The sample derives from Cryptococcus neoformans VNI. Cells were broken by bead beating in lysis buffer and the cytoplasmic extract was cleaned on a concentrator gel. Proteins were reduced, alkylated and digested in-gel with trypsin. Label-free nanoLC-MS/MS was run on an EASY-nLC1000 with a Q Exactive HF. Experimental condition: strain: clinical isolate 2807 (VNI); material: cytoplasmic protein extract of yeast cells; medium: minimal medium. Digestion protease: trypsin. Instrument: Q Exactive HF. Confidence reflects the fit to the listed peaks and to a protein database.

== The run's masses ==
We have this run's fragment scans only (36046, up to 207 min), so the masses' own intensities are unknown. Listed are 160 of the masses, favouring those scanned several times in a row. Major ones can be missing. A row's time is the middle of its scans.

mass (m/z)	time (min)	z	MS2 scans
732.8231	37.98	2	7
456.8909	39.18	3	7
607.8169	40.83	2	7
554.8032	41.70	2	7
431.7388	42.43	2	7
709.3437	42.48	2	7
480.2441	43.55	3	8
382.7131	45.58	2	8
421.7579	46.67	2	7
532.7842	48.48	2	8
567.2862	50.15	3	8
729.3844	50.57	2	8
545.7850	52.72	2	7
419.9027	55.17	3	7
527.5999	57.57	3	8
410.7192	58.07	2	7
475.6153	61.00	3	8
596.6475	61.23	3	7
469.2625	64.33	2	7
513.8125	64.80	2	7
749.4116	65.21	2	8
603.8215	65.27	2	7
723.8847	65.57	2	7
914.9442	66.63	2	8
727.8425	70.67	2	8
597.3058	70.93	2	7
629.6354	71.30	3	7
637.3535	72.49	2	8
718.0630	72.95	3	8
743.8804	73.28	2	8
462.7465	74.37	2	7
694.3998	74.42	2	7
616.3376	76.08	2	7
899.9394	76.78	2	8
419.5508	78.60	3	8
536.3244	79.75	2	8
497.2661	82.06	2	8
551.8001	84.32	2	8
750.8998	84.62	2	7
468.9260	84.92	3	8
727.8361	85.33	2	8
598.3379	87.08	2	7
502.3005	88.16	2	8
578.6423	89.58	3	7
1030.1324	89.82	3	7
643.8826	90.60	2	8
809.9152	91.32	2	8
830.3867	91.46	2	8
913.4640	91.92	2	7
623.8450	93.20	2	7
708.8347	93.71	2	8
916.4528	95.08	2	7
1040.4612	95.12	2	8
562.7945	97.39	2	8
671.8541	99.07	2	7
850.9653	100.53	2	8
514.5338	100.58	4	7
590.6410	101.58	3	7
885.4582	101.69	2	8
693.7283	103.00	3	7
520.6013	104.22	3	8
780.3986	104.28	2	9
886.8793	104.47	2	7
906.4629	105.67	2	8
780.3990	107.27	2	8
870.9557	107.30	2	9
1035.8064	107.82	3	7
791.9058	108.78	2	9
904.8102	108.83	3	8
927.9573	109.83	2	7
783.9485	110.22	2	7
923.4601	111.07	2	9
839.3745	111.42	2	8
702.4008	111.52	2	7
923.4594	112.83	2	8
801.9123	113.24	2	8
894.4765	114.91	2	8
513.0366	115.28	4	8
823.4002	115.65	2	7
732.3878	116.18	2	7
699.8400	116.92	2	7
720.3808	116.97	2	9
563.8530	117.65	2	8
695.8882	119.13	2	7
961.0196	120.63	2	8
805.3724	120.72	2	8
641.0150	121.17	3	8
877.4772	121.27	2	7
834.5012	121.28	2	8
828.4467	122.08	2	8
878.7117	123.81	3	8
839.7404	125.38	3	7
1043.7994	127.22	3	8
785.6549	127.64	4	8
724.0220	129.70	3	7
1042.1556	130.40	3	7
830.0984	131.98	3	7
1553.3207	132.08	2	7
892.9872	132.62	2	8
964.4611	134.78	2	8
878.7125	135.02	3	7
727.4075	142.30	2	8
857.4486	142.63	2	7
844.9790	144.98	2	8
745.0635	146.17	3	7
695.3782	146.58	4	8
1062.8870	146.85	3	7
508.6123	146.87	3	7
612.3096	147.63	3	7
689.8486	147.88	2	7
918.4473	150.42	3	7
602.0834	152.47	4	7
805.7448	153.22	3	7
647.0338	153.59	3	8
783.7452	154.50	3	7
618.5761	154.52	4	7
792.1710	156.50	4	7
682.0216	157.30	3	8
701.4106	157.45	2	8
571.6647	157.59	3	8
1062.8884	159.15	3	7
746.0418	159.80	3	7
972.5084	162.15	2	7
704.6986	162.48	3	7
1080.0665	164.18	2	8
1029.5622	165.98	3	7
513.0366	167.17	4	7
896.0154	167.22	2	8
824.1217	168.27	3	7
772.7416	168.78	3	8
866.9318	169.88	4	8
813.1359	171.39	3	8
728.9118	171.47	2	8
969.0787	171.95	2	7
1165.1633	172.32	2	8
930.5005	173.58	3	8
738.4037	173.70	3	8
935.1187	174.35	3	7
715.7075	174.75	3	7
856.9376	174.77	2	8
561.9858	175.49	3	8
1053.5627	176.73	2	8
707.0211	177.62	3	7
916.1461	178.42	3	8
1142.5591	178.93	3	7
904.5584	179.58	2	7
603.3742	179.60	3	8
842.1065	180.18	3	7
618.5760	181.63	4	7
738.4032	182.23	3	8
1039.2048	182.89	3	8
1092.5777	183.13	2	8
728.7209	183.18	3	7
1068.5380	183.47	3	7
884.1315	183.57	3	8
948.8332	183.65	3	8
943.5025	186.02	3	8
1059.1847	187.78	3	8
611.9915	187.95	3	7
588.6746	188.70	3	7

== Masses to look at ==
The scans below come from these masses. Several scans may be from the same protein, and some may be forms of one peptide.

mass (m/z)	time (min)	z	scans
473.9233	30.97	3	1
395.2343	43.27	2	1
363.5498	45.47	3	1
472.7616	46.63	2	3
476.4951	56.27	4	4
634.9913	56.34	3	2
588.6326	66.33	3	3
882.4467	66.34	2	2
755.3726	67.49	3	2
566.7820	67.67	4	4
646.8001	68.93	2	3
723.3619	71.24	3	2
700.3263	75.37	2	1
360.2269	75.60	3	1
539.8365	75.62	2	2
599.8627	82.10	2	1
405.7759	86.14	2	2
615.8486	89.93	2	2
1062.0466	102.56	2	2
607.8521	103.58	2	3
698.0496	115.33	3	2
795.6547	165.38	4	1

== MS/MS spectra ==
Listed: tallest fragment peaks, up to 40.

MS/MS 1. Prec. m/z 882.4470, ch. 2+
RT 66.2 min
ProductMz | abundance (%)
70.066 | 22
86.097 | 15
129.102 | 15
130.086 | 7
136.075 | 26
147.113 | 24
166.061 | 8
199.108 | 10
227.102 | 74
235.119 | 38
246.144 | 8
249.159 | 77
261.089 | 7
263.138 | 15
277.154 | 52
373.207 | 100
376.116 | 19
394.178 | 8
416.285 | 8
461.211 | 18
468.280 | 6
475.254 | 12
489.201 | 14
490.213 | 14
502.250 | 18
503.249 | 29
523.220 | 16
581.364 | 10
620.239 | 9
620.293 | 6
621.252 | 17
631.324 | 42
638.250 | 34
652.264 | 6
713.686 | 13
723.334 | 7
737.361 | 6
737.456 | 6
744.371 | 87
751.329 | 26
Proposed peptide: YLPEPHPESLVEPEK - 0.90
Peak identities: 70.066 is imm. P, 86.097 is imm. L/I, 129.102 is y1-H2O, 130.086 is y1-NH3, 136.075 is imm. Y, 147.113 is y1, 199.108 is internal PE-CO, 227.102 is internal PE, 235.119 is internal PH, 249.159 is a2, 277.154 is b2, 373.207 is y3, 461.211 is internal PEPH, 475.254 is a4, 502.250 is y4, 503.249 is b4, 631.324 is y11²⁺, 737.361 is b6, 744.371 is y13²⁺

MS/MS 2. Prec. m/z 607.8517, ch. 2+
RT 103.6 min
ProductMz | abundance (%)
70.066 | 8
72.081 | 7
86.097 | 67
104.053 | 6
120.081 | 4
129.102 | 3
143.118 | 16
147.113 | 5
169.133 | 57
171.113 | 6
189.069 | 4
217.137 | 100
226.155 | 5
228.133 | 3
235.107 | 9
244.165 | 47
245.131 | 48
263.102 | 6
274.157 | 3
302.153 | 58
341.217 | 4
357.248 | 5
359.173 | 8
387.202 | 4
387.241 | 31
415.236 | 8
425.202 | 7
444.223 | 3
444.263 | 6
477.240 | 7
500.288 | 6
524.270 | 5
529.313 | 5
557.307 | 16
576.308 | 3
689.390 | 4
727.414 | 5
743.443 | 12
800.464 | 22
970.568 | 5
Proposed peptide: LMGIGPAFAIPK - 0.99
Peak identities: 70.066 is imm. P, 86.097 is imm. L/I, 104.053 is imm. M, 120.081 is imm. F, 129.102 is y1-H2O, 143.118 is internal GI-CO, 147.113 is y1, 171.113 is internal GI, 189.069 is internal MG, 217.137 is a2, 226.155 is y2-H2O, 228.133 is internal GIG, 244.165 is y2, 245.131 is b2, 274.157 is a3, 302.153 is b3, 357.248 is y3, 359.173 is internal MGIG, 387.202 is internal PAFA, 387.241 is a4, 415.236 is b4, 500.288 is internal PAFAI, 743.443 is y7, 800.464 is y8, 970.568 is y10

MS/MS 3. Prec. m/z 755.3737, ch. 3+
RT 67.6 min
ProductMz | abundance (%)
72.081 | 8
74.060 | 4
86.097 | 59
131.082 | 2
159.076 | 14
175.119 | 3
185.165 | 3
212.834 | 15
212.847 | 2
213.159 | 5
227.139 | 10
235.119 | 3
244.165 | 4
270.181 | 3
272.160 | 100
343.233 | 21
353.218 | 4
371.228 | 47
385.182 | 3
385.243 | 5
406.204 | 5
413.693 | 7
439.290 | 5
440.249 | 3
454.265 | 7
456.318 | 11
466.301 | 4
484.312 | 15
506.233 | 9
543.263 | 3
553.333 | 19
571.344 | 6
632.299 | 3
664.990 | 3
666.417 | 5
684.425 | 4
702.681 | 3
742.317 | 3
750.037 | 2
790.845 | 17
Proposed peptide: TGLVLSLPHGYDGQGPEHSSGR - 0.99
Peak identities: 72.081 is imm. V, 74.060 is a1, 86.097 is imm. L/I, 131.082 is a2, 159.076 is b2, 175.119 is y1, 185.165 is internal LV-CO, 213.159 is internal LV, 235.119 is internal PH, 244.165 is a3, 270.181 is internal GLV, 272.160 is b3, 343.233 is a4, 353.218 is b4-H2O, 371.228 is b4, 385.182 is y7²⁺, 406.204 is y4, 413.693 is y8²⁺, 456.318 is a5, 466.301 is b5-H2O, 484.312 is b5, 506.233 is y10²⁺, 543.263 is y5, 553.333 is b6-H2O, 571.344 is b6, 664.990 is y19³⁺, 666.417 is b7-H2O, 684.425 is b7, 702.681 is y20³⁺, 742.317 is y14²⁺, 790.845 is y15²⁺

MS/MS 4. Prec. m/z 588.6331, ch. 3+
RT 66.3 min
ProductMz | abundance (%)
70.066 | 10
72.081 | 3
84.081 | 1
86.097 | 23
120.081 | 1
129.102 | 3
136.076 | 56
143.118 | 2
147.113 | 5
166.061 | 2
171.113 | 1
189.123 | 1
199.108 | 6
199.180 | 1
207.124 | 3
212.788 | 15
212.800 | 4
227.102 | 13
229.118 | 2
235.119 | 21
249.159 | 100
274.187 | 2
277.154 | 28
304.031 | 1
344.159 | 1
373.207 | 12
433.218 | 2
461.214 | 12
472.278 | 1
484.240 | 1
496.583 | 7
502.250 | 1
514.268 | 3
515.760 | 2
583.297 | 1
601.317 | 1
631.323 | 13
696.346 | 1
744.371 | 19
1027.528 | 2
The same neutral mass as scan 1, in a different charge state and at about the same time. The peaks in common include that scan's b2, y1, y3, y4, y11²⁺ and y13²⁺.
Proposed peptide: YLPEPHPESLVEPEK - 0.99
Peak identities: 70.066 is imm. P, 72.081 is imm. V, 84.081 is imm. K-NH3, 86.097 is imm. L/I, 129.102 is y1-H2O, 136.076 is imm. Y, 147.113 is y1, 199.108 is internal PE-CO, 207.124 is internal PH-CO, 227.102 is internal PE, 229.118 is internal VE, 235.119 is internal PH, 249.159 is a2, 277.154 is b2, 373.207 is y3, 461.214 is internal PEPH, 484.240 is y4-H2O, 496.583 is y13³⁺, 502.250 is y4, 514.268 is y9²⁺, 601.317 is y5, 631.323 is y11²⁺, 696.346 is b12²⁺, 744.371 is y13²⁺, 1027.528 is y9

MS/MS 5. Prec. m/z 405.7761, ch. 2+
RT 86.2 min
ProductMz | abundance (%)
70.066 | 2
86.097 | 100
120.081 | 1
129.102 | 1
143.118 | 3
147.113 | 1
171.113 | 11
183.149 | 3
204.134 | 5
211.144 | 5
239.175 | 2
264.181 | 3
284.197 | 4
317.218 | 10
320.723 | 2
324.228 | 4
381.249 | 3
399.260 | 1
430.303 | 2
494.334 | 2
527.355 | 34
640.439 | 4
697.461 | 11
Proposed peptide: LGLPILGK - 0.98
Peak identities: 70.066 is imm. P, 86.097 is imm. L/I, 129.102 is y1-H2O, 143.118 is a2, 147.113 is y1, 171.113 is b2, 183.149 is internal LP-CO, 204.134 is y2, 211.144 is internal LP, 264.181 is y5²⁺, 284.197 is b3, 317.218 is y3, 320.723 is y6²⁺, 324.228 is internal LPI, 381.249 is b4, 430.303 is y4, 494.334 is b5, 527.355 is y5, 640.439 is y6, 697.461 is y7

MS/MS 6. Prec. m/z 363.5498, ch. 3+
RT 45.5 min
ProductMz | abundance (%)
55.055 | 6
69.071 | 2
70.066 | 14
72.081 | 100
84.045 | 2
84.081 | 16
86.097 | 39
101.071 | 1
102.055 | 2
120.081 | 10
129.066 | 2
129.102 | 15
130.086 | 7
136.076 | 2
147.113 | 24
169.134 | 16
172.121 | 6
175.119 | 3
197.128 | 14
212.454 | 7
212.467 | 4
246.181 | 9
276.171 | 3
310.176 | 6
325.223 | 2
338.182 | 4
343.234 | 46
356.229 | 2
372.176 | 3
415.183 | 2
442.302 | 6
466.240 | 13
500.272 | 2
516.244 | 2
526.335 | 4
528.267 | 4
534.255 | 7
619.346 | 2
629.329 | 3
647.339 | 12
Proposed peptide: FKEEIVPVK - 0.99
Peak identities: 70.066 is imm. P, 72.081 is imm. V, 84.045 is imm. E-H2O, 84.081 is imm. K-NH3, 86.097 is imm. L/I, 102.055 is imm. E, 120.081 is imm. F, 129.102 is y1-H2O, 130.086 is y1-NH3, 147.113 is y1, 169.134 is internal VP-CO, 172.121 is y3²⁺, 197.128 is internal VP, 246.181 is y2, 276.171 is b2, 325.223 is y3-H2O, 343.234 is y3, 372.176 is internal EEI, 442.302 is y4, 500.272 is internal KEEI, 516.244 is b4-H2O, 534.255 is b4, 619.346 is a5, 629.329 is b5-H2O, 647.339 is b5

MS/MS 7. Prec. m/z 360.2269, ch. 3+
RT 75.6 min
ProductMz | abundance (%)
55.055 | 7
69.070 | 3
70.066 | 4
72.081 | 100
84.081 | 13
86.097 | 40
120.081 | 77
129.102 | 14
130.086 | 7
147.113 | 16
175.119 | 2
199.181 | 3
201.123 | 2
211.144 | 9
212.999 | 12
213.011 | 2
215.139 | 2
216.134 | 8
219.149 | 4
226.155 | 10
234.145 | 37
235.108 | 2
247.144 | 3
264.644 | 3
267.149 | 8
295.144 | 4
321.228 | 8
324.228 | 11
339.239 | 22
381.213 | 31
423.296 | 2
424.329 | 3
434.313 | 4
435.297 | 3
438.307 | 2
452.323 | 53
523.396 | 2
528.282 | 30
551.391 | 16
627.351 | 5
Proposed peptide: KPLIVFFSK - 0.99
Peak identities: 70.066 is imm. P, 72.081 is imm. V, 84.081 is imm. K-NH3, 86.097 is imm. L/I, 120.081 is imm. F, 129.102 is y1-H2O, 130.086 is y1-NH3, 147.113 is y1, 211.144 is internal PL, 216.134 is y2-H2O, 219.149 is internal VF-CO, 226.155 is b2, 234.145 is y2, 235.108 is internal FS, 247.144 is internal VF, 264.644 is y4²⁺, 267.149 is internal FF-CO, 295.144 is internal FF, 321.228 is b3-H2O, 324.228 is internal PLI, 339.239 is b3, 381.213 is y3, 423.296 is internal PLIV, 424.329 is a4, 434.313 is b4-H2O, 435.297 is b4-NH3, 452.323 is b4, 523.396 is a5, 528.282 is y4, 551.391 is b5, 627.351 is y5

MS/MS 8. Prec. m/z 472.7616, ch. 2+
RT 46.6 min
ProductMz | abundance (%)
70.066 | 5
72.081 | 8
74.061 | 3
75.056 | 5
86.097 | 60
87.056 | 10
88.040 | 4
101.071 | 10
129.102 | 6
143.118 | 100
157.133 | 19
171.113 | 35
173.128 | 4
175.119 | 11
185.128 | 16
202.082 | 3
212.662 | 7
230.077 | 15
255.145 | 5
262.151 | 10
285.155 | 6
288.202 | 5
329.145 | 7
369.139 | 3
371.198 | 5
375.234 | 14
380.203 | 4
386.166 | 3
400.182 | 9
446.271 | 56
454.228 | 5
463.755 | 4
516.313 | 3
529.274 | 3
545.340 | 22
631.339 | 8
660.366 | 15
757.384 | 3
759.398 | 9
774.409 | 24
Proposed peptide: GINDVALSR - 0.99
Peak identities: 72.081 is imm. V, 86.097 is imm. L/I, 87.056 is imm. N, 88.040 is imm. D, 143.118 is a2, 157.133 is internal AL-CO, 171.113 is b2, 175.119 is y1, 185.128 is internal AL, 202.082 is internal ND-CO, 230.077 is internal ND, 262.151 is y2, 285.155 is b3, 329.145 is internal NDV, 375.234 is y3, 400.182 is b4, 446.271 is y4, 463.755 is parent-H2O²⁺, 545.340 is y5, 660.366 is y6, 757.384 is y7-NH3, 774.409 is y7

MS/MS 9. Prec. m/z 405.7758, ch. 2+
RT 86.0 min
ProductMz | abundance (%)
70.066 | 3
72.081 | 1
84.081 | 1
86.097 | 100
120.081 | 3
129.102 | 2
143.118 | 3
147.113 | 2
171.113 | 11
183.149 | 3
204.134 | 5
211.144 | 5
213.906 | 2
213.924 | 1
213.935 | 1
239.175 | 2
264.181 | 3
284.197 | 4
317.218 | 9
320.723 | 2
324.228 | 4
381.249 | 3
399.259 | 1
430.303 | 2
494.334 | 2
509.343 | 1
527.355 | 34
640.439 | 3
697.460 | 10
Same precursor as scan 5 and at about the same time. Recurring here: scan 5's y2, y3, y4, y5, y5²⁺, y6, y6²⁺ and y7.
Proposed peptide: LGLPILGK - 0.95
Peak identities: 70.066 is imm. P, 84.081 is imm. K-NH3, 86.097 is imm. L/I, 129.102 is y1-H2O, 143.118 is a2, 147.113 is y1, 171.113 is b2, 183.149 is internal LP-CO, 204.134 is y2, 211.144 is internal LP, 264.181 is y5²⁺, 284.197 is b3, 317.218 is y3, 320.723 is y6²⁺, 324.228 is internal LPI, 381.249 is b4, 430.303 is y4, 494.334 is b5, 527.355 is y5, 640.439 is y6, 697.460 is y7

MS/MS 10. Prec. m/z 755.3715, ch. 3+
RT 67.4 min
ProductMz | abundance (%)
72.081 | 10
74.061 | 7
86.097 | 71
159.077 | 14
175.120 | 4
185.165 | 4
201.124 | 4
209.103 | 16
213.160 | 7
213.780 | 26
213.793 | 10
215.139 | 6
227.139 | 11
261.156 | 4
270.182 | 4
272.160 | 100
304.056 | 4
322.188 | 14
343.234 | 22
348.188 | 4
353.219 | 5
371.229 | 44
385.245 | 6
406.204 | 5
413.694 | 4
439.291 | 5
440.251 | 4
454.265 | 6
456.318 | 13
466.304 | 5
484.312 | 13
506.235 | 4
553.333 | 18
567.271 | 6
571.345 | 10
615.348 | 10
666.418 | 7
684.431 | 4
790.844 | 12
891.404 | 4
The same precursor as scan 3 and at about the same time. Shared peaks include scan 3's b5, b6, b7, y1, y4, y8²⁺, y10²⁺ and y15²⁺.
Proposed peptide: TGLVLSLPHGYDGQGPEHSSGR - 0.90
Peak identities: 72.081 is imm. V, 74.061 is a1, 86.097 is imm. L/I, 159.077 is b2, 175.120 is y1, 185.165 is internal LV-CO, 201.124 is internal LS, 213.160 is internal LV, 270.182 is internal GLV, 272.160 is b3, 343.234 is a4, 353.219 is b4-H2O, 371.229 is b4, 406.204 is y4, 413.694 is y8²⁺, 456.318 is a5, 466.304 is b5-H2O, 484.312 is b5, 506.235 is y10²⁺, 553.333 is b6-H2O, 571.345 is b6, 666.418 is b7-H2O, 684.431 is b7, 790.844 is y15²⁺

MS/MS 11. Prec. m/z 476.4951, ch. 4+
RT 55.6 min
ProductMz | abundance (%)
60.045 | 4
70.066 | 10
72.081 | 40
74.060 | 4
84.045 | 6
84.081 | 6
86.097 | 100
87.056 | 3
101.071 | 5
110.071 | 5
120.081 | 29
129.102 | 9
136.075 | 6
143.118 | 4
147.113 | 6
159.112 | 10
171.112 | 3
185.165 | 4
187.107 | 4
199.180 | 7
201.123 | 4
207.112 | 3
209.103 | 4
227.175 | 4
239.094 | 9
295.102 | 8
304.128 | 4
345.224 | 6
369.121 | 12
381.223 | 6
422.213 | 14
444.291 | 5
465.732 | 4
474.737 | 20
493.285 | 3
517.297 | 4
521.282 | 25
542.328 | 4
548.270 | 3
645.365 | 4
Proposed peptide: HVGQVISSFPEGFHPHK - 0.90
Peak identities: 60.045 is imm. S, 70.066 is imm. P, 72.081 is imm. V, 74.060 is y1²⁺, 84.045 is imm. E-H2O, 84.081 is imm. K-NH3, 86.097 is imm. L/I, 101.071 is imm. Q, 110.071 is imm. H, 120.081 is imm. F, 129.102 is y1-H2O, 147.113 is y1, 201.123 is internal IS, 381.223 is y3, 422.213 is b4, 465.732 is y8-H2O²⁺, 474.737 is y8²⁺, 493.285 is a5, 521.282 is b5, 548.270 is y9²⁺

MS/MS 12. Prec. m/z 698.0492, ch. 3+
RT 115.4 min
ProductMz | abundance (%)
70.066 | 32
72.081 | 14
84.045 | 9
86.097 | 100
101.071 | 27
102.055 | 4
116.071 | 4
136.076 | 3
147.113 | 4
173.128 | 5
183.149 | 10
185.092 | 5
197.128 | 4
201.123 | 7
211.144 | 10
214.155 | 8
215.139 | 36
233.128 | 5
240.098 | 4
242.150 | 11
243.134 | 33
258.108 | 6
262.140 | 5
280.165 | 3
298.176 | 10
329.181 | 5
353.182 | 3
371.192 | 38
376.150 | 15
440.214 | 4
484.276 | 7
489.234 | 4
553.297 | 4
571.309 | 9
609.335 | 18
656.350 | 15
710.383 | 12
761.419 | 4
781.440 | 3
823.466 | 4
Proposed peptide: LEQLSPLPYDLLTPHLDK - 0.99
Peak identities: 70.066 is imm. P, 84.045 is imm. E-H2O, 86.097 is imm. L/I, 101.071 is imm. Q, 102.055 is imm. E, 136.076 is imm. Y, 147.113 is y1, 173.128 is internal LS-CO, 183.149 is internal PL-CO, 185.092 is internal SP, 201.123 is internal LS, 211.144 is internal PL, 214.155 is internal QL-CO, 215.139 is a2, 240.098 is internal EQ-H2O, 242.150 is internal QL, 243.134 is b2, 258.108 is internal EQ, 262.140 is y2, 280.165 is internal LSP-H2O, 298.176 is internal LSP, 329.181 is internal QLS, 353.182 is b3-H2O, 371.192 is b3, 376.150 is internal PYD, 484.276 is b4, 489.234 is internal LPYD, 553.297 is b5-H2O, 571.309 is b5, 609.335 is y5, 656.350 is y11²⁺, 710.383 is y6, 761.419 is y13²⁺, 781.440 is b7, 823.466 is y7

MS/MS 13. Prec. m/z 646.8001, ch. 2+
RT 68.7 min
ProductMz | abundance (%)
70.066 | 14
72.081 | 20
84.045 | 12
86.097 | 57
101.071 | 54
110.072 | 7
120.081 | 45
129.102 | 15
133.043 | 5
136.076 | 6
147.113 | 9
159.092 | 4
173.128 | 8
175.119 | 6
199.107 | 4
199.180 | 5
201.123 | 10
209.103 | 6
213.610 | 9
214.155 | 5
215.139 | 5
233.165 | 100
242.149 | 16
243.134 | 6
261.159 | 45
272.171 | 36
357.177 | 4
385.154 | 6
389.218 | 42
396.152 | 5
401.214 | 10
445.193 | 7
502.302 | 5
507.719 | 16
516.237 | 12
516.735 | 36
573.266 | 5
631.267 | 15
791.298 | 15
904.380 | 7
Proposed peptide: FLQLC[Carbamidomethyl]DDEPR - 0.99
Peak identities: 70.066 is imm. P, 84.045 is imm. E-H2O, 86.097 is imm. L/I, 101.071 is imm. Q, 120.081 is imm. F, 133.043 is imm. C(cam), 175.119 is y1, 214.155 is internal LQ-CO, 233.165 is a2, 242.149 is internal LQ, 261.159 is b2, 272.171 is y2, 389.218 is b3, 396.152 is y6²⁺, 401.214 is y3, 502.302 is b4, 507.719 is y8-H2O²⁺, 516.237 is y4, 573.266 is y9²⁺, 631.267 is y5, 791.298 is y6, 904.380 is y7

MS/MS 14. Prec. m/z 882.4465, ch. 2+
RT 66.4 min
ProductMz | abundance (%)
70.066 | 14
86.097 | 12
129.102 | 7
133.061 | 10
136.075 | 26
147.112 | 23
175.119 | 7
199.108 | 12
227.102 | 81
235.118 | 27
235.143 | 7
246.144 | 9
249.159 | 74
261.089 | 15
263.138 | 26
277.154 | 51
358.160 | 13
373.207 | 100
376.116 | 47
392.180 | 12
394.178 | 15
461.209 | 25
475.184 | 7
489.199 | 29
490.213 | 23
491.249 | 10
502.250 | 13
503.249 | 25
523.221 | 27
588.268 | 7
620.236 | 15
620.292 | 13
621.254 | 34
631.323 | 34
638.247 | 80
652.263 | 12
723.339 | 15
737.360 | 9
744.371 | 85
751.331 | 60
The same neutral mass as scan 4, in a different charge state and at about the same time. The peaks in common include that scan's b2, y1, y3, y4, y11²⁺ and y13²⁺.
Proposed peptide: YLPEPHPESLVEPEK - 0.90
Peak identities: 70.066 is imm. P, 86.097 is imm. L/I, 129.102 is y1-H2O, 136.075 is imm. Y, 147.112 is y1, 199.108 is internal PE-CO, 227.102 is internal PE, 235.118 is internal PH, 249.159 is a2, 277.154 is b2, 373.207 is y3, 502.250 is y4, 503.249 is b4, 631.323 is y11²⁺, 737.360 is b6, 744.371 is y13²⁺

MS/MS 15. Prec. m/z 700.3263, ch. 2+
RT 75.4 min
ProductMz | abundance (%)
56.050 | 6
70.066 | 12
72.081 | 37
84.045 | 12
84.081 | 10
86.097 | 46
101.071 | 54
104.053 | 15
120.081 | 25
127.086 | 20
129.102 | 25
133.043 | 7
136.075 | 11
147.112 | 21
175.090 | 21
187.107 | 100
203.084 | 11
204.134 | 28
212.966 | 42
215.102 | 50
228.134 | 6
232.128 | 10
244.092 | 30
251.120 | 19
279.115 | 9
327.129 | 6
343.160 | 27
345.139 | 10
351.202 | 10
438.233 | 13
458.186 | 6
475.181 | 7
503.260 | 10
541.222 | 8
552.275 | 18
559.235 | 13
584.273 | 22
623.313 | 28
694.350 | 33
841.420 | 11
Proposed peptide: DVQDTFAANSFGK - 0.99
Peak identities: 72.081 is imm. V, 84.045 is imm. Q-NH3, 84.081 is imm. K-NH3, 101.071 is imm. Q, 120.081 is imm. F, 129.102 is y1-H2O, 147.112 is y1, 187.107 is a2, 204.134 is y2, 215.102 is b2, 228.134 is internal VQ, 244.092 is internal QD, 327.129 is internal QDT-H2O, 343.160 is b3, 345.139 is internal QDT, 351.202 is y3, 438.233 is y4, 458.186 is b4, 541.222 is b5-H2O, 552.275 is y5, 559.235 is b5, 584.273 is y11-H2O²⁺, 623.313 is y6, 694.350 is y7, 841.420 is y8

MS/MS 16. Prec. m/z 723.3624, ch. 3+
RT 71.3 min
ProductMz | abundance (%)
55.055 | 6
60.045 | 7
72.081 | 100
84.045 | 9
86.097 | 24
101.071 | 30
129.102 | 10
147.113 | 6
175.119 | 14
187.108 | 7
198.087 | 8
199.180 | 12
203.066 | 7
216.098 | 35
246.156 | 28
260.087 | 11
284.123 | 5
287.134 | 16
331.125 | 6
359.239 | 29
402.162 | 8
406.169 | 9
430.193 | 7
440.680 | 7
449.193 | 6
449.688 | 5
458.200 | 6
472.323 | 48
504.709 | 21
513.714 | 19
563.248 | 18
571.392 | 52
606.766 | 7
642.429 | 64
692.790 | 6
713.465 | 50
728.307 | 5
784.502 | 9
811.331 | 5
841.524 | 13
Proposed peptide: DGSTHAGNASQVSDGAAAVILAR - 0.99
Peak identities: 60.045 is imm. S, 72.081 is imm. V, 84.045 is imm. Q-NH3, 86.097 is imm. L/I, 101.071 is imm. Q, 175.119 is y1, 187.108 is internal VS, 198.087 is internal SQ-H2O, 203.066 is internal SD, 216.098 is internal SQ, 246.156 is y2, 260.087 is b3, 287.134 is internal ASQ, 331.125 is internal SDGA, 359.239 is y3, 406.169 is b9²⁺, 430.193 is internal QVSD, 440.680 is b10-H2O²⁺, 449.688 is b10²⁺, 472.323 is y4, 504.709 is b11-H2O²⁺, 513.714 is b11²⁺, 563.248 is b12²⁺, 571.392 is y5, 606.766 is b13²⁺, 642.429 is y6, 692.790 is b15²⁺, 713.465 is y7, 728.307 is b16²⁺, 784.502 is y8, 811.331 is b9, 841.524 is y9

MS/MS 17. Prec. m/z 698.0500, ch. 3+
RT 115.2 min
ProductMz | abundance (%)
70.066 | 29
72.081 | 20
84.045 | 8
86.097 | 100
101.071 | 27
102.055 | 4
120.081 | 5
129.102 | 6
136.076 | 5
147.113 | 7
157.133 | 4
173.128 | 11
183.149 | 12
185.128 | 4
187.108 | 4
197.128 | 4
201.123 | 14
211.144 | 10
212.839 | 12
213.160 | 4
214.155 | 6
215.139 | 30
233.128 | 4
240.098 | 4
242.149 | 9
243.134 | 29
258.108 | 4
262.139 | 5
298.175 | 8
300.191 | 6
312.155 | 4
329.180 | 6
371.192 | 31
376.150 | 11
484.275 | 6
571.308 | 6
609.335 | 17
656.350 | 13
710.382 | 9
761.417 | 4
Same precursor as scan 12 and at about the same time. Shared peaks include that scan's b4, b5, y1, y2, y5, y6, y11²⁺ and y13²⁺.
Proposed peptide: LEQLSPLPYDLLTPHLDK - 0.99
Peak identities: 70.066 is imm. P, 84.045 is imm. E-H2O, 86.097 is imm. L/I, 101.071 is imm. Q, 102.055 is imm. E, 129.102 is y1-H2O, 136.076 is imm. Y, 147.113 is y1, 173.128 is internal LS-CO, 183.149 is internal PL-CO, 201.123 is internal LS, 211.144 is internal PL, 214.155 is internal QL-CO, 215.139 is a2, 240.098 is internal EQ-H2O, 242.149 is internal QL, 243.134 is b2, 258.108 is internal EQ, 262.139 is y2, 298.175 is internal LSP, 329.180 is internal QLS, 371.192 is b3, 376.150 is internal PYD, 484.275 is b4, 571.308 is b5, 609.335 is y5, 656.350 is y11²⁺, 710.382 is y6, 761.417 is y13²⁺

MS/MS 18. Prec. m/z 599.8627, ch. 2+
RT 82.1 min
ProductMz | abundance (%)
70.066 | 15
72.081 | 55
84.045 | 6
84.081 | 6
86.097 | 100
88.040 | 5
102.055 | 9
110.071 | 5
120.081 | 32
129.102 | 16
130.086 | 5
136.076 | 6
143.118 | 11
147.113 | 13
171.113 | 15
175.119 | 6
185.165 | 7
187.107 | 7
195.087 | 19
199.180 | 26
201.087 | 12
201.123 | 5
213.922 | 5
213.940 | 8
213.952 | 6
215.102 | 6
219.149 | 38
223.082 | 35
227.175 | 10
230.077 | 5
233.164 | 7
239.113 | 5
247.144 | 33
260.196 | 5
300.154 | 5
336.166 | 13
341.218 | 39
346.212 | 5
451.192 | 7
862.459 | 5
Proposed peptide: FVVSAVVGVPPK - 0.90
Peak identities: 70.066 is imm. P, 72.081 is imm. V, 84.081 is imm. K-NH3, 120.081 is imm. F, 129.102 is y1-H2O, 130.086 is y1-NH3, 147.113 is y1, 219.149 is a2, 247.144 is b2, 341.218 is y3, 346.212 is b3

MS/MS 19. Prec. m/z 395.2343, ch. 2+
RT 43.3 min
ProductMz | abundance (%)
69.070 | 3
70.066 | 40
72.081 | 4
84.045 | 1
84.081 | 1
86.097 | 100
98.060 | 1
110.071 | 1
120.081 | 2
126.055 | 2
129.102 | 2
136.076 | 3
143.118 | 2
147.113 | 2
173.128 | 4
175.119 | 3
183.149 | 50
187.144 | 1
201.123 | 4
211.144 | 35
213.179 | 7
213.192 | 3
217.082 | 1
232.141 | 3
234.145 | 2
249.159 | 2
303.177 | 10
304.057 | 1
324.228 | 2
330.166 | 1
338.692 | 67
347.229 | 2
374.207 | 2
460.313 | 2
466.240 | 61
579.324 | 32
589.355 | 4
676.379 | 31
Proposed peptide: IPIYAGR - 0.99
Peak identities: 70.066 is imm. P, 86.097 is imm. L/I, 136.076 is imm. Y, 175.119 is y1, 183.149 is a2, 211.144 is b2, 232.141 is y2, 303.177 is y3, 324.228 is b3, 338.692 is y6²⁺, 374.207 is internal PIY, 466.240 is y4, 579.324 is y5, 676.379 is y6
Probable second peptide in the scan: LSELLSK (2+, m/z 395.24): 147.113 is y1, 201.123 is b2, 234.145 is y2, 330.166 is b3, 347.229 is y3, 460.313 is y4, 589.355 is y5

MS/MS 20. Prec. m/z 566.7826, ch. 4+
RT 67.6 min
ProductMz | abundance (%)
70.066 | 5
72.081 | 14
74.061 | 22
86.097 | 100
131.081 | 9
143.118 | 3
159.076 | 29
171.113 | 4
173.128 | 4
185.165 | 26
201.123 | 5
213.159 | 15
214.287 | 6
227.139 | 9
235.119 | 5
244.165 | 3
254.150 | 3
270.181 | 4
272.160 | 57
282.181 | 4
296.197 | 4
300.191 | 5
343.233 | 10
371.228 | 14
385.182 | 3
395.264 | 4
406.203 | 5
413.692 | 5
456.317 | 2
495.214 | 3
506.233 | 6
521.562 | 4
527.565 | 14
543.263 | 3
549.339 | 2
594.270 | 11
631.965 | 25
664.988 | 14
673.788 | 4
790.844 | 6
The same neutral mass as scan 3, in a different charge state and at about the same time. Shared peaks include scan 3's b4, y4, y5, y7²⁺, y8²⁺, y10²⁺, y15²⁺ and y19³⁺.
Proposed peptide: TGLVLSLPHGYDGQGPEHSSGR - 0.99
Peak identities: 70.066 is imm. P, 72.081 is imm. V, 74.061 is a1, 86.097 is imm. L/I, 131.081 is a2, 143.118 is internal GL-CO, 159.076 is b2, 171.113 is internal GL, 173.128 is internal LS-CO, 185.165 is internal LV-CO, 201.123 is internal LS, 213.159 is internal LV, 235.119 is internal PH, 244.165 is a3, 254.150 is b3-H2O, 270.181 is internal GLV, 272.160 is b3, 282.181 is internal VLS-H2O, 300.191 is internal VLS, 343.233 is a4, 371.228 is b4, 385.182 is y7²⁺, 406.203 is y4, 413.692 is y8²⁺, 495.214 is y14³⁺, 506.233 is y10²⁺, 527.565 is y15³⁺, 543.263 is y5, 594.270 is y17³⁺, 631.965 is y18³⁺, 664.988 is y19³⁺, 673.788 is y13²⁺, 790.844 is y15²⁺

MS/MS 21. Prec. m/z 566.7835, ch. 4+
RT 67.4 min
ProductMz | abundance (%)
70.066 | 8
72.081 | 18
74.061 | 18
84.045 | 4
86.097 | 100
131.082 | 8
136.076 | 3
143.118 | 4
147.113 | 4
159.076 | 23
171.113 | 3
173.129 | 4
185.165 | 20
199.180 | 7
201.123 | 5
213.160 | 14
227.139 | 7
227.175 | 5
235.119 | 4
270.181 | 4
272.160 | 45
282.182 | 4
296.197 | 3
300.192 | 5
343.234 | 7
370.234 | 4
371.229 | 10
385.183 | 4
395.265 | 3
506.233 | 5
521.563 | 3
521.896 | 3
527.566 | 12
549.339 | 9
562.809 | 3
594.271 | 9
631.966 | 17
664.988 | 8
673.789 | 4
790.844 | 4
The same precursor as scan 20 and at about the same time. Shared peaks include scan 20's y7²⁺, y10²⁺, y13²⁺, y15²⁺, y15³⁺, y17³⁺, y18³⁺ and y19³⁺.
Proposed peptide: TGLVLSLPHGYDGQGPEHSSGR - 0.90
Peak identities: 70.066 is imm. P, 72.081 is imm. V, 74.061 is a1, 84.045 is imm. E-H2O, 86.097 is imm. L/I, 131.082 is a2, 136.076 is imm. Y, 143.118 is internal GL-CO, 159.076 is b2, 171.113 is internal GL, 173.129 is internal LS-CO, 185.165 is internal LV-CO, 201.123 is internal LS, 213.160 is internal LV, 235.119 is internal PH, 270.181 is internal GLV, 272.160 is b3, 282.182 is internal VLS-H2O, 300.192 is internal VLS, 343.234 is a4, 371.229 is b4, 385.183 is y7²⁺, 506.233 is y10²⁺, 527.566 is y15³⁺, 594.271 is y17³⁺, 631.966 is y18³⁺, 664.988 is y19³⁺, 673.789 is y13²⁺, 790.844 is y15²⁺

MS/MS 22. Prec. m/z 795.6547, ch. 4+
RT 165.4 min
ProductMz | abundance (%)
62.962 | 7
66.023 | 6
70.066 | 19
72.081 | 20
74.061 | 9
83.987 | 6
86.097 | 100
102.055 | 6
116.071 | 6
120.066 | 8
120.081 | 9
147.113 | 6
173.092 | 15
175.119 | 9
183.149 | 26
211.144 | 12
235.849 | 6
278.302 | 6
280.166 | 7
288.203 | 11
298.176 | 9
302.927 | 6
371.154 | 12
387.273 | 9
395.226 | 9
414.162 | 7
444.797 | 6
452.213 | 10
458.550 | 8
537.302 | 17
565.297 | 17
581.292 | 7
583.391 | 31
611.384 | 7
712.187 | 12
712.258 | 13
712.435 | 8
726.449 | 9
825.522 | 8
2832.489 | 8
Proposed peptide: no peptide assigned

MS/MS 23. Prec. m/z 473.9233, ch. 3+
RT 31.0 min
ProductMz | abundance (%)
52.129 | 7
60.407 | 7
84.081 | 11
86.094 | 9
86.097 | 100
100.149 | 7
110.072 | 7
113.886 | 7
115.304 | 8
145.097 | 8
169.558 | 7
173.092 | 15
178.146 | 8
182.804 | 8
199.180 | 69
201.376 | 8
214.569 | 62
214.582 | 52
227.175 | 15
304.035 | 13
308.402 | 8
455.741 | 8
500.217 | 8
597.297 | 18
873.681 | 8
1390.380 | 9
Proposed peptide: LITALQETEHHK - 0.30; or something unlisted - 0.70
Peak identities: 84.081 is imm. K-NH3, 86.097 is imm. L/I, 110.072 is imm. H, 145.097 is internal TA-CO, 173.092 is internal TA, 199.180 is a2, 227.175 is b2, 597.297 is y10²⁺

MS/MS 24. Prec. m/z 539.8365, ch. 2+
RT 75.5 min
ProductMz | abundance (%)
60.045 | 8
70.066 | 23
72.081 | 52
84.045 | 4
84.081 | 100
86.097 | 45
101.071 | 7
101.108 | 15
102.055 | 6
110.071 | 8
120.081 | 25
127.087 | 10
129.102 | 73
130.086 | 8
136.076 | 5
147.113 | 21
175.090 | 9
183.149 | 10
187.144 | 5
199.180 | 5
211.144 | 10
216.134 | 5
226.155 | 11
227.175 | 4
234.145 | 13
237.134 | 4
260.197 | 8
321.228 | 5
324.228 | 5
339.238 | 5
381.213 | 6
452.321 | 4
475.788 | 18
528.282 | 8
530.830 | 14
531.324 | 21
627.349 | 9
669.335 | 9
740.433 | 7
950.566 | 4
The same neutral mass as scan 7, in a different charge state and at about the same time. Shared peaks include that scan's b2, b3, b4, y1, y2, y3, y4 and y5.
Proposed peptide: KPLIVFFSK - 0.99
Peak identities: 60.045 is imm. S, 70.066 is imm. P, 72.081 is imm. V, 84.081 is imm. K-NH3, 86.097 is imm. L/I, 101.108 is a1, 120.081 is imm. F, 129.102 is y1-H2O, 130.086 is y1-NH3, 147.113 is y1, 183.149 is internal PL-CO, 199.180 is internal LI-CO, 211.144 is internal PL, 216.134 is y2-H2O, 226.155 is b2, 227.175 is internal LI, 234.145 is y2, 321.228 is b3-H2O, 324.228 is internal PLI, 339.238 is b3, 381.213 is y3, 452.321 is b4, 475.788 is y8²⁺, 528.282 is y4, 530.830 is parent-H2O²⁺, 531.324 is parent-NH3²⁺, 627.349 is y5, 740.433 is y6, 950.566 is y8

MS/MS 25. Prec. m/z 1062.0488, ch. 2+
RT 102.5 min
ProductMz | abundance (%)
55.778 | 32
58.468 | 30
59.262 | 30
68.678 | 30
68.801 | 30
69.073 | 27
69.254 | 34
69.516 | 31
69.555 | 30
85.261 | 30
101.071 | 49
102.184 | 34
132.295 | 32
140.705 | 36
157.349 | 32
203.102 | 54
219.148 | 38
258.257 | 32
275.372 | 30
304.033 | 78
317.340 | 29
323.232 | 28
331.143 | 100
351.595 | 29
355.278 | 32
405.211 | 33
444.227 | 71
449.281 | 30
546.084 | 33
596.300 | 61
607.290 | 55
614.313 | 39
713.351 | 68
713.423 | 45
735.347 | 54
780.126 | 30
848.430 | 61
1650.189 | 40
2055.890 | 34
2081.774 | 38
Proposed peptide: MAQLYAGIPYTTPINTVNR - 0.90
Peak identities: 101.071 is imm. Q, 331.143 is b3, 405.211 is internal QLY, 444.227 is b4, 607.290 is b5, 735.347 is b7, 848.430 is b8

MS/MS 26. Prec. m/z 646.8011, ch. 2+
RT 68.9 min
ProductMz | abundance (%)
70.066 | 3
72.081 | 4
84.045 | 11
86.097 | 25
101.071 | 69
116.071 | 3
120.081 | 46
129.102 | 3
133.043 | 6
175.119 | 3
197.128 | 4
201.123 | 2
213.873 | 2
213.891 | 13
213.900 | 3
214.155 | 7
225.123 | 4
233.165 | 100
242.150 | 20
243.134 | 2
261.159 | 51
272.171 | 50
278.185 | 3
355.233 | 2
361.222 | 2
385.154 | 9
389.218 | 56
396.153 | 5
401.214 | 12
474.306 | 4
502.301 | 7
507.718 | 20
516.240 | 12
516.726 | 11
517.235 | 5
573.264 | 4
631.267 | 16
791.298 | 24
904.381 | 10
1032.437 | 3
Same precursor as scan 13 and at about the same time. The peaks in common include scan 13's y2, y3, y4, y5, y6, y6²⁺, y7 and y9²⁺.
Proposed peptide: FLQLC[Carbamidomethyl]DDEPR - 0.99
Peak identities: 70.066 is imm. P, 84.045 is imm. E-H2O, 86.097 is imm. L/I, 101.071 is imm. Q, 120.081 is imm. F, 133.043 is imm. C(cam), 175.119 is y1, 214.155 is internal LQ-CO, 233.165 is a2, 242.150 is internal LQ, 261.159 is b2, 272.171 is y2, 355.233 is internal LQL, 361.222 is a3, 389.218 is b3, 396.153 is y6²⁺, 401.214 is y3, 474.306 is a4, 502.301 is b4, 507.718 is y8-H2O²⁺, 516.240 is y4, 516.726 is y8²⁺, 573.264 is y9²⁺, 631.267 is y5, 791.298 is y6, 904.381 is y7, 1032.437 is y8

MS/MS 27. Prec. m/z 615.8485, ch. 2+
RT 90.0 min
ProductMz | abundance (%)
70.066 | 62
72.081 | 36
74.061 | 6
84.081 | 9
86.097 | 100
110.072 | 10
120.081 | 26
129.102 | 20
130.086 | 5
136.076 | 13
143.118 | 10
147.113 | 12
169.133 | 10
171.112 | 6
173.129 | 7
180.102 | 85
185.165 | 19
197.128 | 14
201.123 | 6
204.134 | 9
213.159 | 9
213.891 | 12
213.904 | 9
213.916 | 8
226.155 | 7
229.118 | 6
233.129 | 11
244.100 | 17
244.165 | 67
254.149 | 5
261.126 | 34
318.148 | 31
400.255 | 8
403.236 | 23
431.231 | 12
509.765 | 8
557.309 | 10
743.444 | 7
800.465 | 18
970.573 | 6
Against scan 2, the neutral mass is about 15.99 Da heavier. Recurring here: that scan's y1, y2, y7, y8 and y10. Moved by the same mass: that scan's b2 to 261.126, b3 to 318.148, b4 to 431.231.
Proposed peptide: LM[Oxidation]GIGPAFAIPK - 0.99
Peak identities: 70.066 is imm. P, 84.081 is imm. K-NH3, 86.097 is imm. L/I, 120.081 is imm. F, 129.102 is y1-H2O, 130.086 is y1-NH3, 143.118 is internal GI-CO, 147.113 is y1, 171.112 is internal GI, 197.128 is b2-CH4SO, 226.155 is y2-H2O, 233.129 is a2, 244.165 is y2, 254.149 is b3-CH4SO, 261.126 is b2, 318.148 is b3, 403.236 is a4, 431.231 is b4, 743.444 is y7, 800.465 is y8, 970.573 is y10

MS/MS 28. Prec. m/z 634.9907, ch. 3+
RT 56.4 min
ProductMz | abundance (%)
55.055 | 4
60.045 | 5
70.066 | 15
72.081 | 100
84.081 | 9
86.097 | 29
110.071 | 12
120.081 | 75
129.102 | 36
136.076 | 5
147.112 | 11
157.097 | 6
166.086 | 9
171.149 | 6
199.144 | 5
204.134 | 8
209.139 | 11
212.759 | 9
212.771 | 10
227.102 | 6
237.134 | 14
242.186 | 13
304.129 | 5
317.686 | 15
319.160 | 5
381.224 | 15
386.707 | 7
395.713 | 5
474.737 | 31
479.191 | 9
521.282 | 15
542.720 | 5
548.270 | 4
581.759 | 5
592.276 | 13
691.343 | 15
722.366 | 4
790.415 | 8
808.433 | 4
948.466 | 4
Same neutral mass as scan 11, in a different charge state. The peaks in common include scan 11's b5, y1, y3, y8²⁺ and y9²⁺.
Proposed peptide: HVGQVISSFPEGFHPHK - 0.99
Peak identities: 60.045 is imm. S, 70.066 is imm. P, 72.081 is imm. V, 84.081 is imm. K-NH3, 86.097 is imm. L/I, 110.071 is imm. H, 120.081 is imm. F, 129.102 is y1-H2O, 147.112 is y1, 157.097 is internal VG, 209.139 is a2, 227.102 is internal PE, 237.134 is b2, 317.686 is b6²⁺, 381.224 is y3, 395.713 is b8-H2O²⁺, 474.737 is y8²⁺, 521.282 is b5, 548.270 is y9²⁺, 722.366 is y6, 790.415 is b8-H2O, 808.433 is b8, 948.466 is y8

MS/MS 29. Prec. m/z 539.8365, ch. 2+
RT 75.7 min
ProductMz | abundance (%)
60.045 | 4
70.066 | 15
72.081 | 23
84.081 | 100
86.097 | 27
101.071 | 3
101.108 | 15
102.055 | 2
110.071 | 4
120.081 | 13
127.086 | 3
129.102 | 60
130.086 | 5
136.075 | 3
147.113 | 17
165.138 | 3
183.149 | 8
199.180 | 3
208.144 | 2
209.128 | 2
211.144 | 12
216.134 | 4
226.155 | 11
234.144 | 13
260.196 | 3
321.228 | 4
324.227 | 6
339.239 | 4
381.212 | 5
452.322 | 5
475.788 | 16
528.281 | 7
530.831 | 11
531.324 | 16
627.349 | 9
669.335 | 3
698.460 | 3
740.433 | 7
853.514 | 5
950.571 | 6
The same precursor as scan 24 and at about the same time. The peaks in common include that scan's y1, y2, y3, y4, y5, y6, y8 and y8²⁺.
Proposed peptide: KPLIVFFSK - 0.99
Peak identities: 60.045 is imm. S, 70.066 is imm. P, 72.081 is imm. V, 84.081 is imm. K-NH3, 86.097 is imm. L/I, 101.108 is a1, 120.081 is imm. F, 129.102 is y1-H2O, 130.086 is y1-NH3, 147.113 is y1, 183.149 is internal PL-CO, 208.144 is b2-H2O, 209.128 is b2-NH3, 211.144 is internal PL, 216.134 is y2-H2O, 226.155 is b2, 234.144 is y2, 321.228 is b3-H2O, 324.227 is internal PLI, 339.239 is b3, 381.212 is y3, 452.322 is b4, 475.788 is y8²⁺, 528.281 is y4, 530.831 is parent-H2O²⁺, 531.324 is parent-NH3²⁺, 627.349 is y5, 698.460 is b6, 740.433 is y6, 853.514 is y7, 950.571 is y8

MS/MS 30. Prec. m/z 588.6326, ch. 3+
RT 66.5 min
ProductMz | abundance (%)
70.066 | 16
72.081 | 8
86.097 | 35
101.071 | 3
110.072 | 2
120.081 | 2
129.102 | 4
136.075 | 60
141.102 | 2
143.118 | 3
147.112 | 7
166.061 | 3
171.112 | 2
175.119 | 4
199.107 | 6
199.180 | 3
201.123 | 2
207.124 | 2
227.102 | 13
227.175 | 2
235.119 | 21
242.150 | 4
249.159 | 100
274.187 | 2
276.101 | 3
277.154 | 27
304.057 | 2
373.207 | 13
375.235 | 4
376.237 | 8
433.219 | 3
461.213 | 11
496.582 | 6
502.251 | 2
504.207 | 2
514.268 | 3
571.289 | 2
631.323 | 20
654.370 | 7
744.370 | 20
The same precursor as scan 4 and at about the same time. Recurring here: that scan's b2, y1, y3, y4, y9²⁺, y11²⁺, y13²⁺ and y13³⁺.
Proposed peptide: YLPEPHPESLVEPEK - 0.90
Peak identities: 70.066 is imm. P, 72.081 is imm. V, 86.097 is imm. L/I, 110.072 is imm. H, 129.102 is y1-H2O, 136.075 is imm. Y, 147.112 is y1, 199.107 is internal PE-CO, 201.123 is internal SL, 207.124 is internal PH-CO, 227.102 is internal PE, 235.119 is internal PH, 249.159 is a2, 277.154 is b2, 373.207 is y3, 461.213 is internal PEPH, 496.582 is y13³⁺, 502.251 is y4, 514.268 is y9²⁺, 631.323 is y11²⁺, 744.370 is y13²⁺

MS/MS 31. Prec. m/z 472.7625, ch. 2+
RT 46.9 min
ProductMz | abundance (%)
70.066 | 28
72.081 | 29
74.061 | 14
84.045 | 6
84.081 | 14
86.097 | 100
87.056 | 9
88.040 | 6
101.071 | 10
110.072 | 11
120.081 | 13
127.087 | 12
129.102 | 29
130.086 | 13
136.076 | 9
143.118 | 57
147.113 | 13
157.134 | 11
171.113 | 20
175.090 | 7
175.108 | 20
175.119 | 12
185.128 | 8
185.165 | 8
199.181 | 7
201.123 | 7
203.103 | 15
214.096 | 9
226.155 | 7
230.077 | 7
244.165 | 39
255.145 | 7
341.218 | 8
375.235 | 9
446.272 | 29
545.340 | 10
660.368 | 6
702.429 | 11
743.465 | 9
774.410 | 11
Same precursor as scan 8 and at about the same time. Shared peaks include that scan's b2, y1, y3, y4, y5, y6 and y7.
Proposed peptide: GINDVALSR - 0.99
Peak identities: 72.081 is imm. V, 86.097 is imm. L/I, 87.056 is imm. N, 88.040 is imm. D, 143.118 is a2, 157.134 is internal AL-CO, 171.113 is b2, 175.119 is y1, 185.128 is internal AL, 201.123 is internal LS, 230.077 is internal ND, 375.235 is y3, 446.272 is y4, 545.340 is y5, 660.368 is y6, 774.410 is y7

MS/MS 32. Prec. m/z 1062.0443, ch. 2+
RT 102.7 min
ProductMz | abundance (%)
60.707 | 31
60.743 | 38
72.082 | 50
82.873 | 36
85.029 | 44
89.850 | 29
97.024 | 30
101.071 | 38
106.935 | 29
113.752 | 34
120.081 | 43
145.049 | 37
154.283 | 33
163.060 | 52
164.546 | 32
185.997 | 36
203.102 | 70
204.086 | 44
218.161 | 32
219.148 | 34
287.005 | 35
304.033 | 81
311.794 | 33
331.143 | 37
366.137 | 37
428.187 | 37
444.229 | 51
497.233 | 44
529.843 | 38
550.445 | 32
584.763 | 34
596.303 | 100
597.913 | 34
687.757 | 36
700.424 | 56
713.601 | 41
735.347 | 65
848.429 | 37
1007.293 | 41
Same precursor as scan 25 and at about the same time. The peaks in common include scan 25's b3, b4, b7 and b8.
Proposed peptide: MAQLYAGIPYTTPINTVNR - 0.60; or something unlisted - 0.40
Peak identities: 72.082 is imm. V, 101.071 is imm. Q, 331.143 is b3, 444.229 is b4, 735.347 is b7, 848.429 is b8

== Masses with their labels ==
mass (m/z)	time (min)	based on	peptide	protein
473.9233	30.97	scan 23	LITALQETEHHK (only a guess)	2-oxoglutarate dehydrogenase, mitochondrial (J9VKN8), if the peptide is right
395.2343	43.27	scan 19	IPIYAGR	2-oxoglutarate dehydrogenase, mitochondrial (J9VKN8)
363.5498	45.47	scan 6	FKEEIVPVK	Acetyl-CoA acyltransferase (J9VGX6)
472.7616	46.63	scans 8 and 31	GINDVALSR	2-oxoglutarate dehydrogenase, mitochondrial (J9VKN8)
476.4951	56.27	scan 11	HVGQVISSFPEGFHPHK	2-oxoglutarate dehydrogenase, mitochondrial (J9VKN8)
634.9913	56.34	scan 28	HVGQVISSFPEGFHPHK	2-oxoglutarate dehydrogenase, mitochondrial (J9VKN8)
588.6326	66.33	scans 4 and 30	YLPEPHPESLVEPEK	2-oxoglutarate dehydrogenase, mitochondrial (J9VKN8)
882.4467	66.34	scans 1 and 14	YLPEPHPESLVEPEK	2-oxoglutarate dehydrogenase, mitochondrial (J9VKN8)
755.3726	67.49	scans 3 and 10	TGLVLSLPHGYDGQGPEHSSGR	2-oxoglutarate dehydrogenase, mitochondrial (J9VKN8)
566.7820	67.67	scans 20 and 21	TGLVLSLPHGYDGQGPEHSSGR	2-oxoglutarate dehydrogenase, mitochondrial (J9VKN8)
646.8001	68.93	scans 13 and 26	FLQLC[Carbamidomethyl]DDEPR	2-oxoglutarate dehydrogenase, mitochondrial (J9VKN8)
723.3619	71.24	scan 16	DGSTHAGNASQVSDGAAAVILAR	Acetyl-CoA acyltransferase (J9VGX6)
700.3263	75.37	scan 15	DVQDTFAANSFGK	Acetyl-CoA acyltransferase (J9VGX6)
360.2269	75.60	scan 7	KPLIVFFSK	2-oxoglutarate dehydrogenase, mitochondrial (J9VKN8)
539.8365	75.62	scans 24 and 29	KPLIVFFSK	2-oxoglutarate dehydrogenase, mitochondrial (J9VKN8)
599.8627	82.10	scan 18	FVVSAVVGVPPK	Acetyl-CoA acyltransferase (J9VGX6)
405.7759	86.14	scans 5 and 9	LGLPILGK	Acetyl-CoA acyltransferase (J9VGX6)
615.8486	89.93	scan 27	LM[Oxidation]GIGPAFAIPK	Acetyl-CoA acyltransferase (J9VGX6)
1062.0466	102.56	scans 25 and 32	MAQLYAGIPYTTPINTVNR	Acetyl-CoA acyltransferase (J9VGX6)
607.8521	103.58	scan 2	LMGIGPAFAIPK	Acetyl-CoA acyltransferase (J9VGX6)
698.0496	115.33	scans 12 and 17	LEQLSPLPYDLLTPHLDK	2-oxoglutarate dehydrogenase, mitochondrial (J9VKN8)
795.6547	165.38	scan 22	unlabelled	-

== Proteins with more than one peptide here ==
- Scans 1, 3, 4, 7, 8, 10, 11, 12, 13, 14, 17, 19, 20, 21, 24, 26, 28, 29, 30 and 31: 8 peptides of 2-oxoglutarate dehydrogenase, mitochondrial (CNAG_03674, J9VKN8). These scans cover residues 615-631, 771-792, 796-805, 847-855, 879-893, 916-942 and 982-988 of its 1020 residues. Scan 23 may belong here too.
- Scans 2, 5, 6, 9, 15, 16, 18, 25 and 27: 7 peptides of Acetyl-CoA acyltransferase (CNAG_00490, J9VGX6). These scans cover residues 93-111, 189-201, 211-219, 260-282 and 289-320 of its 415 residues. Scan 32 may belong here too.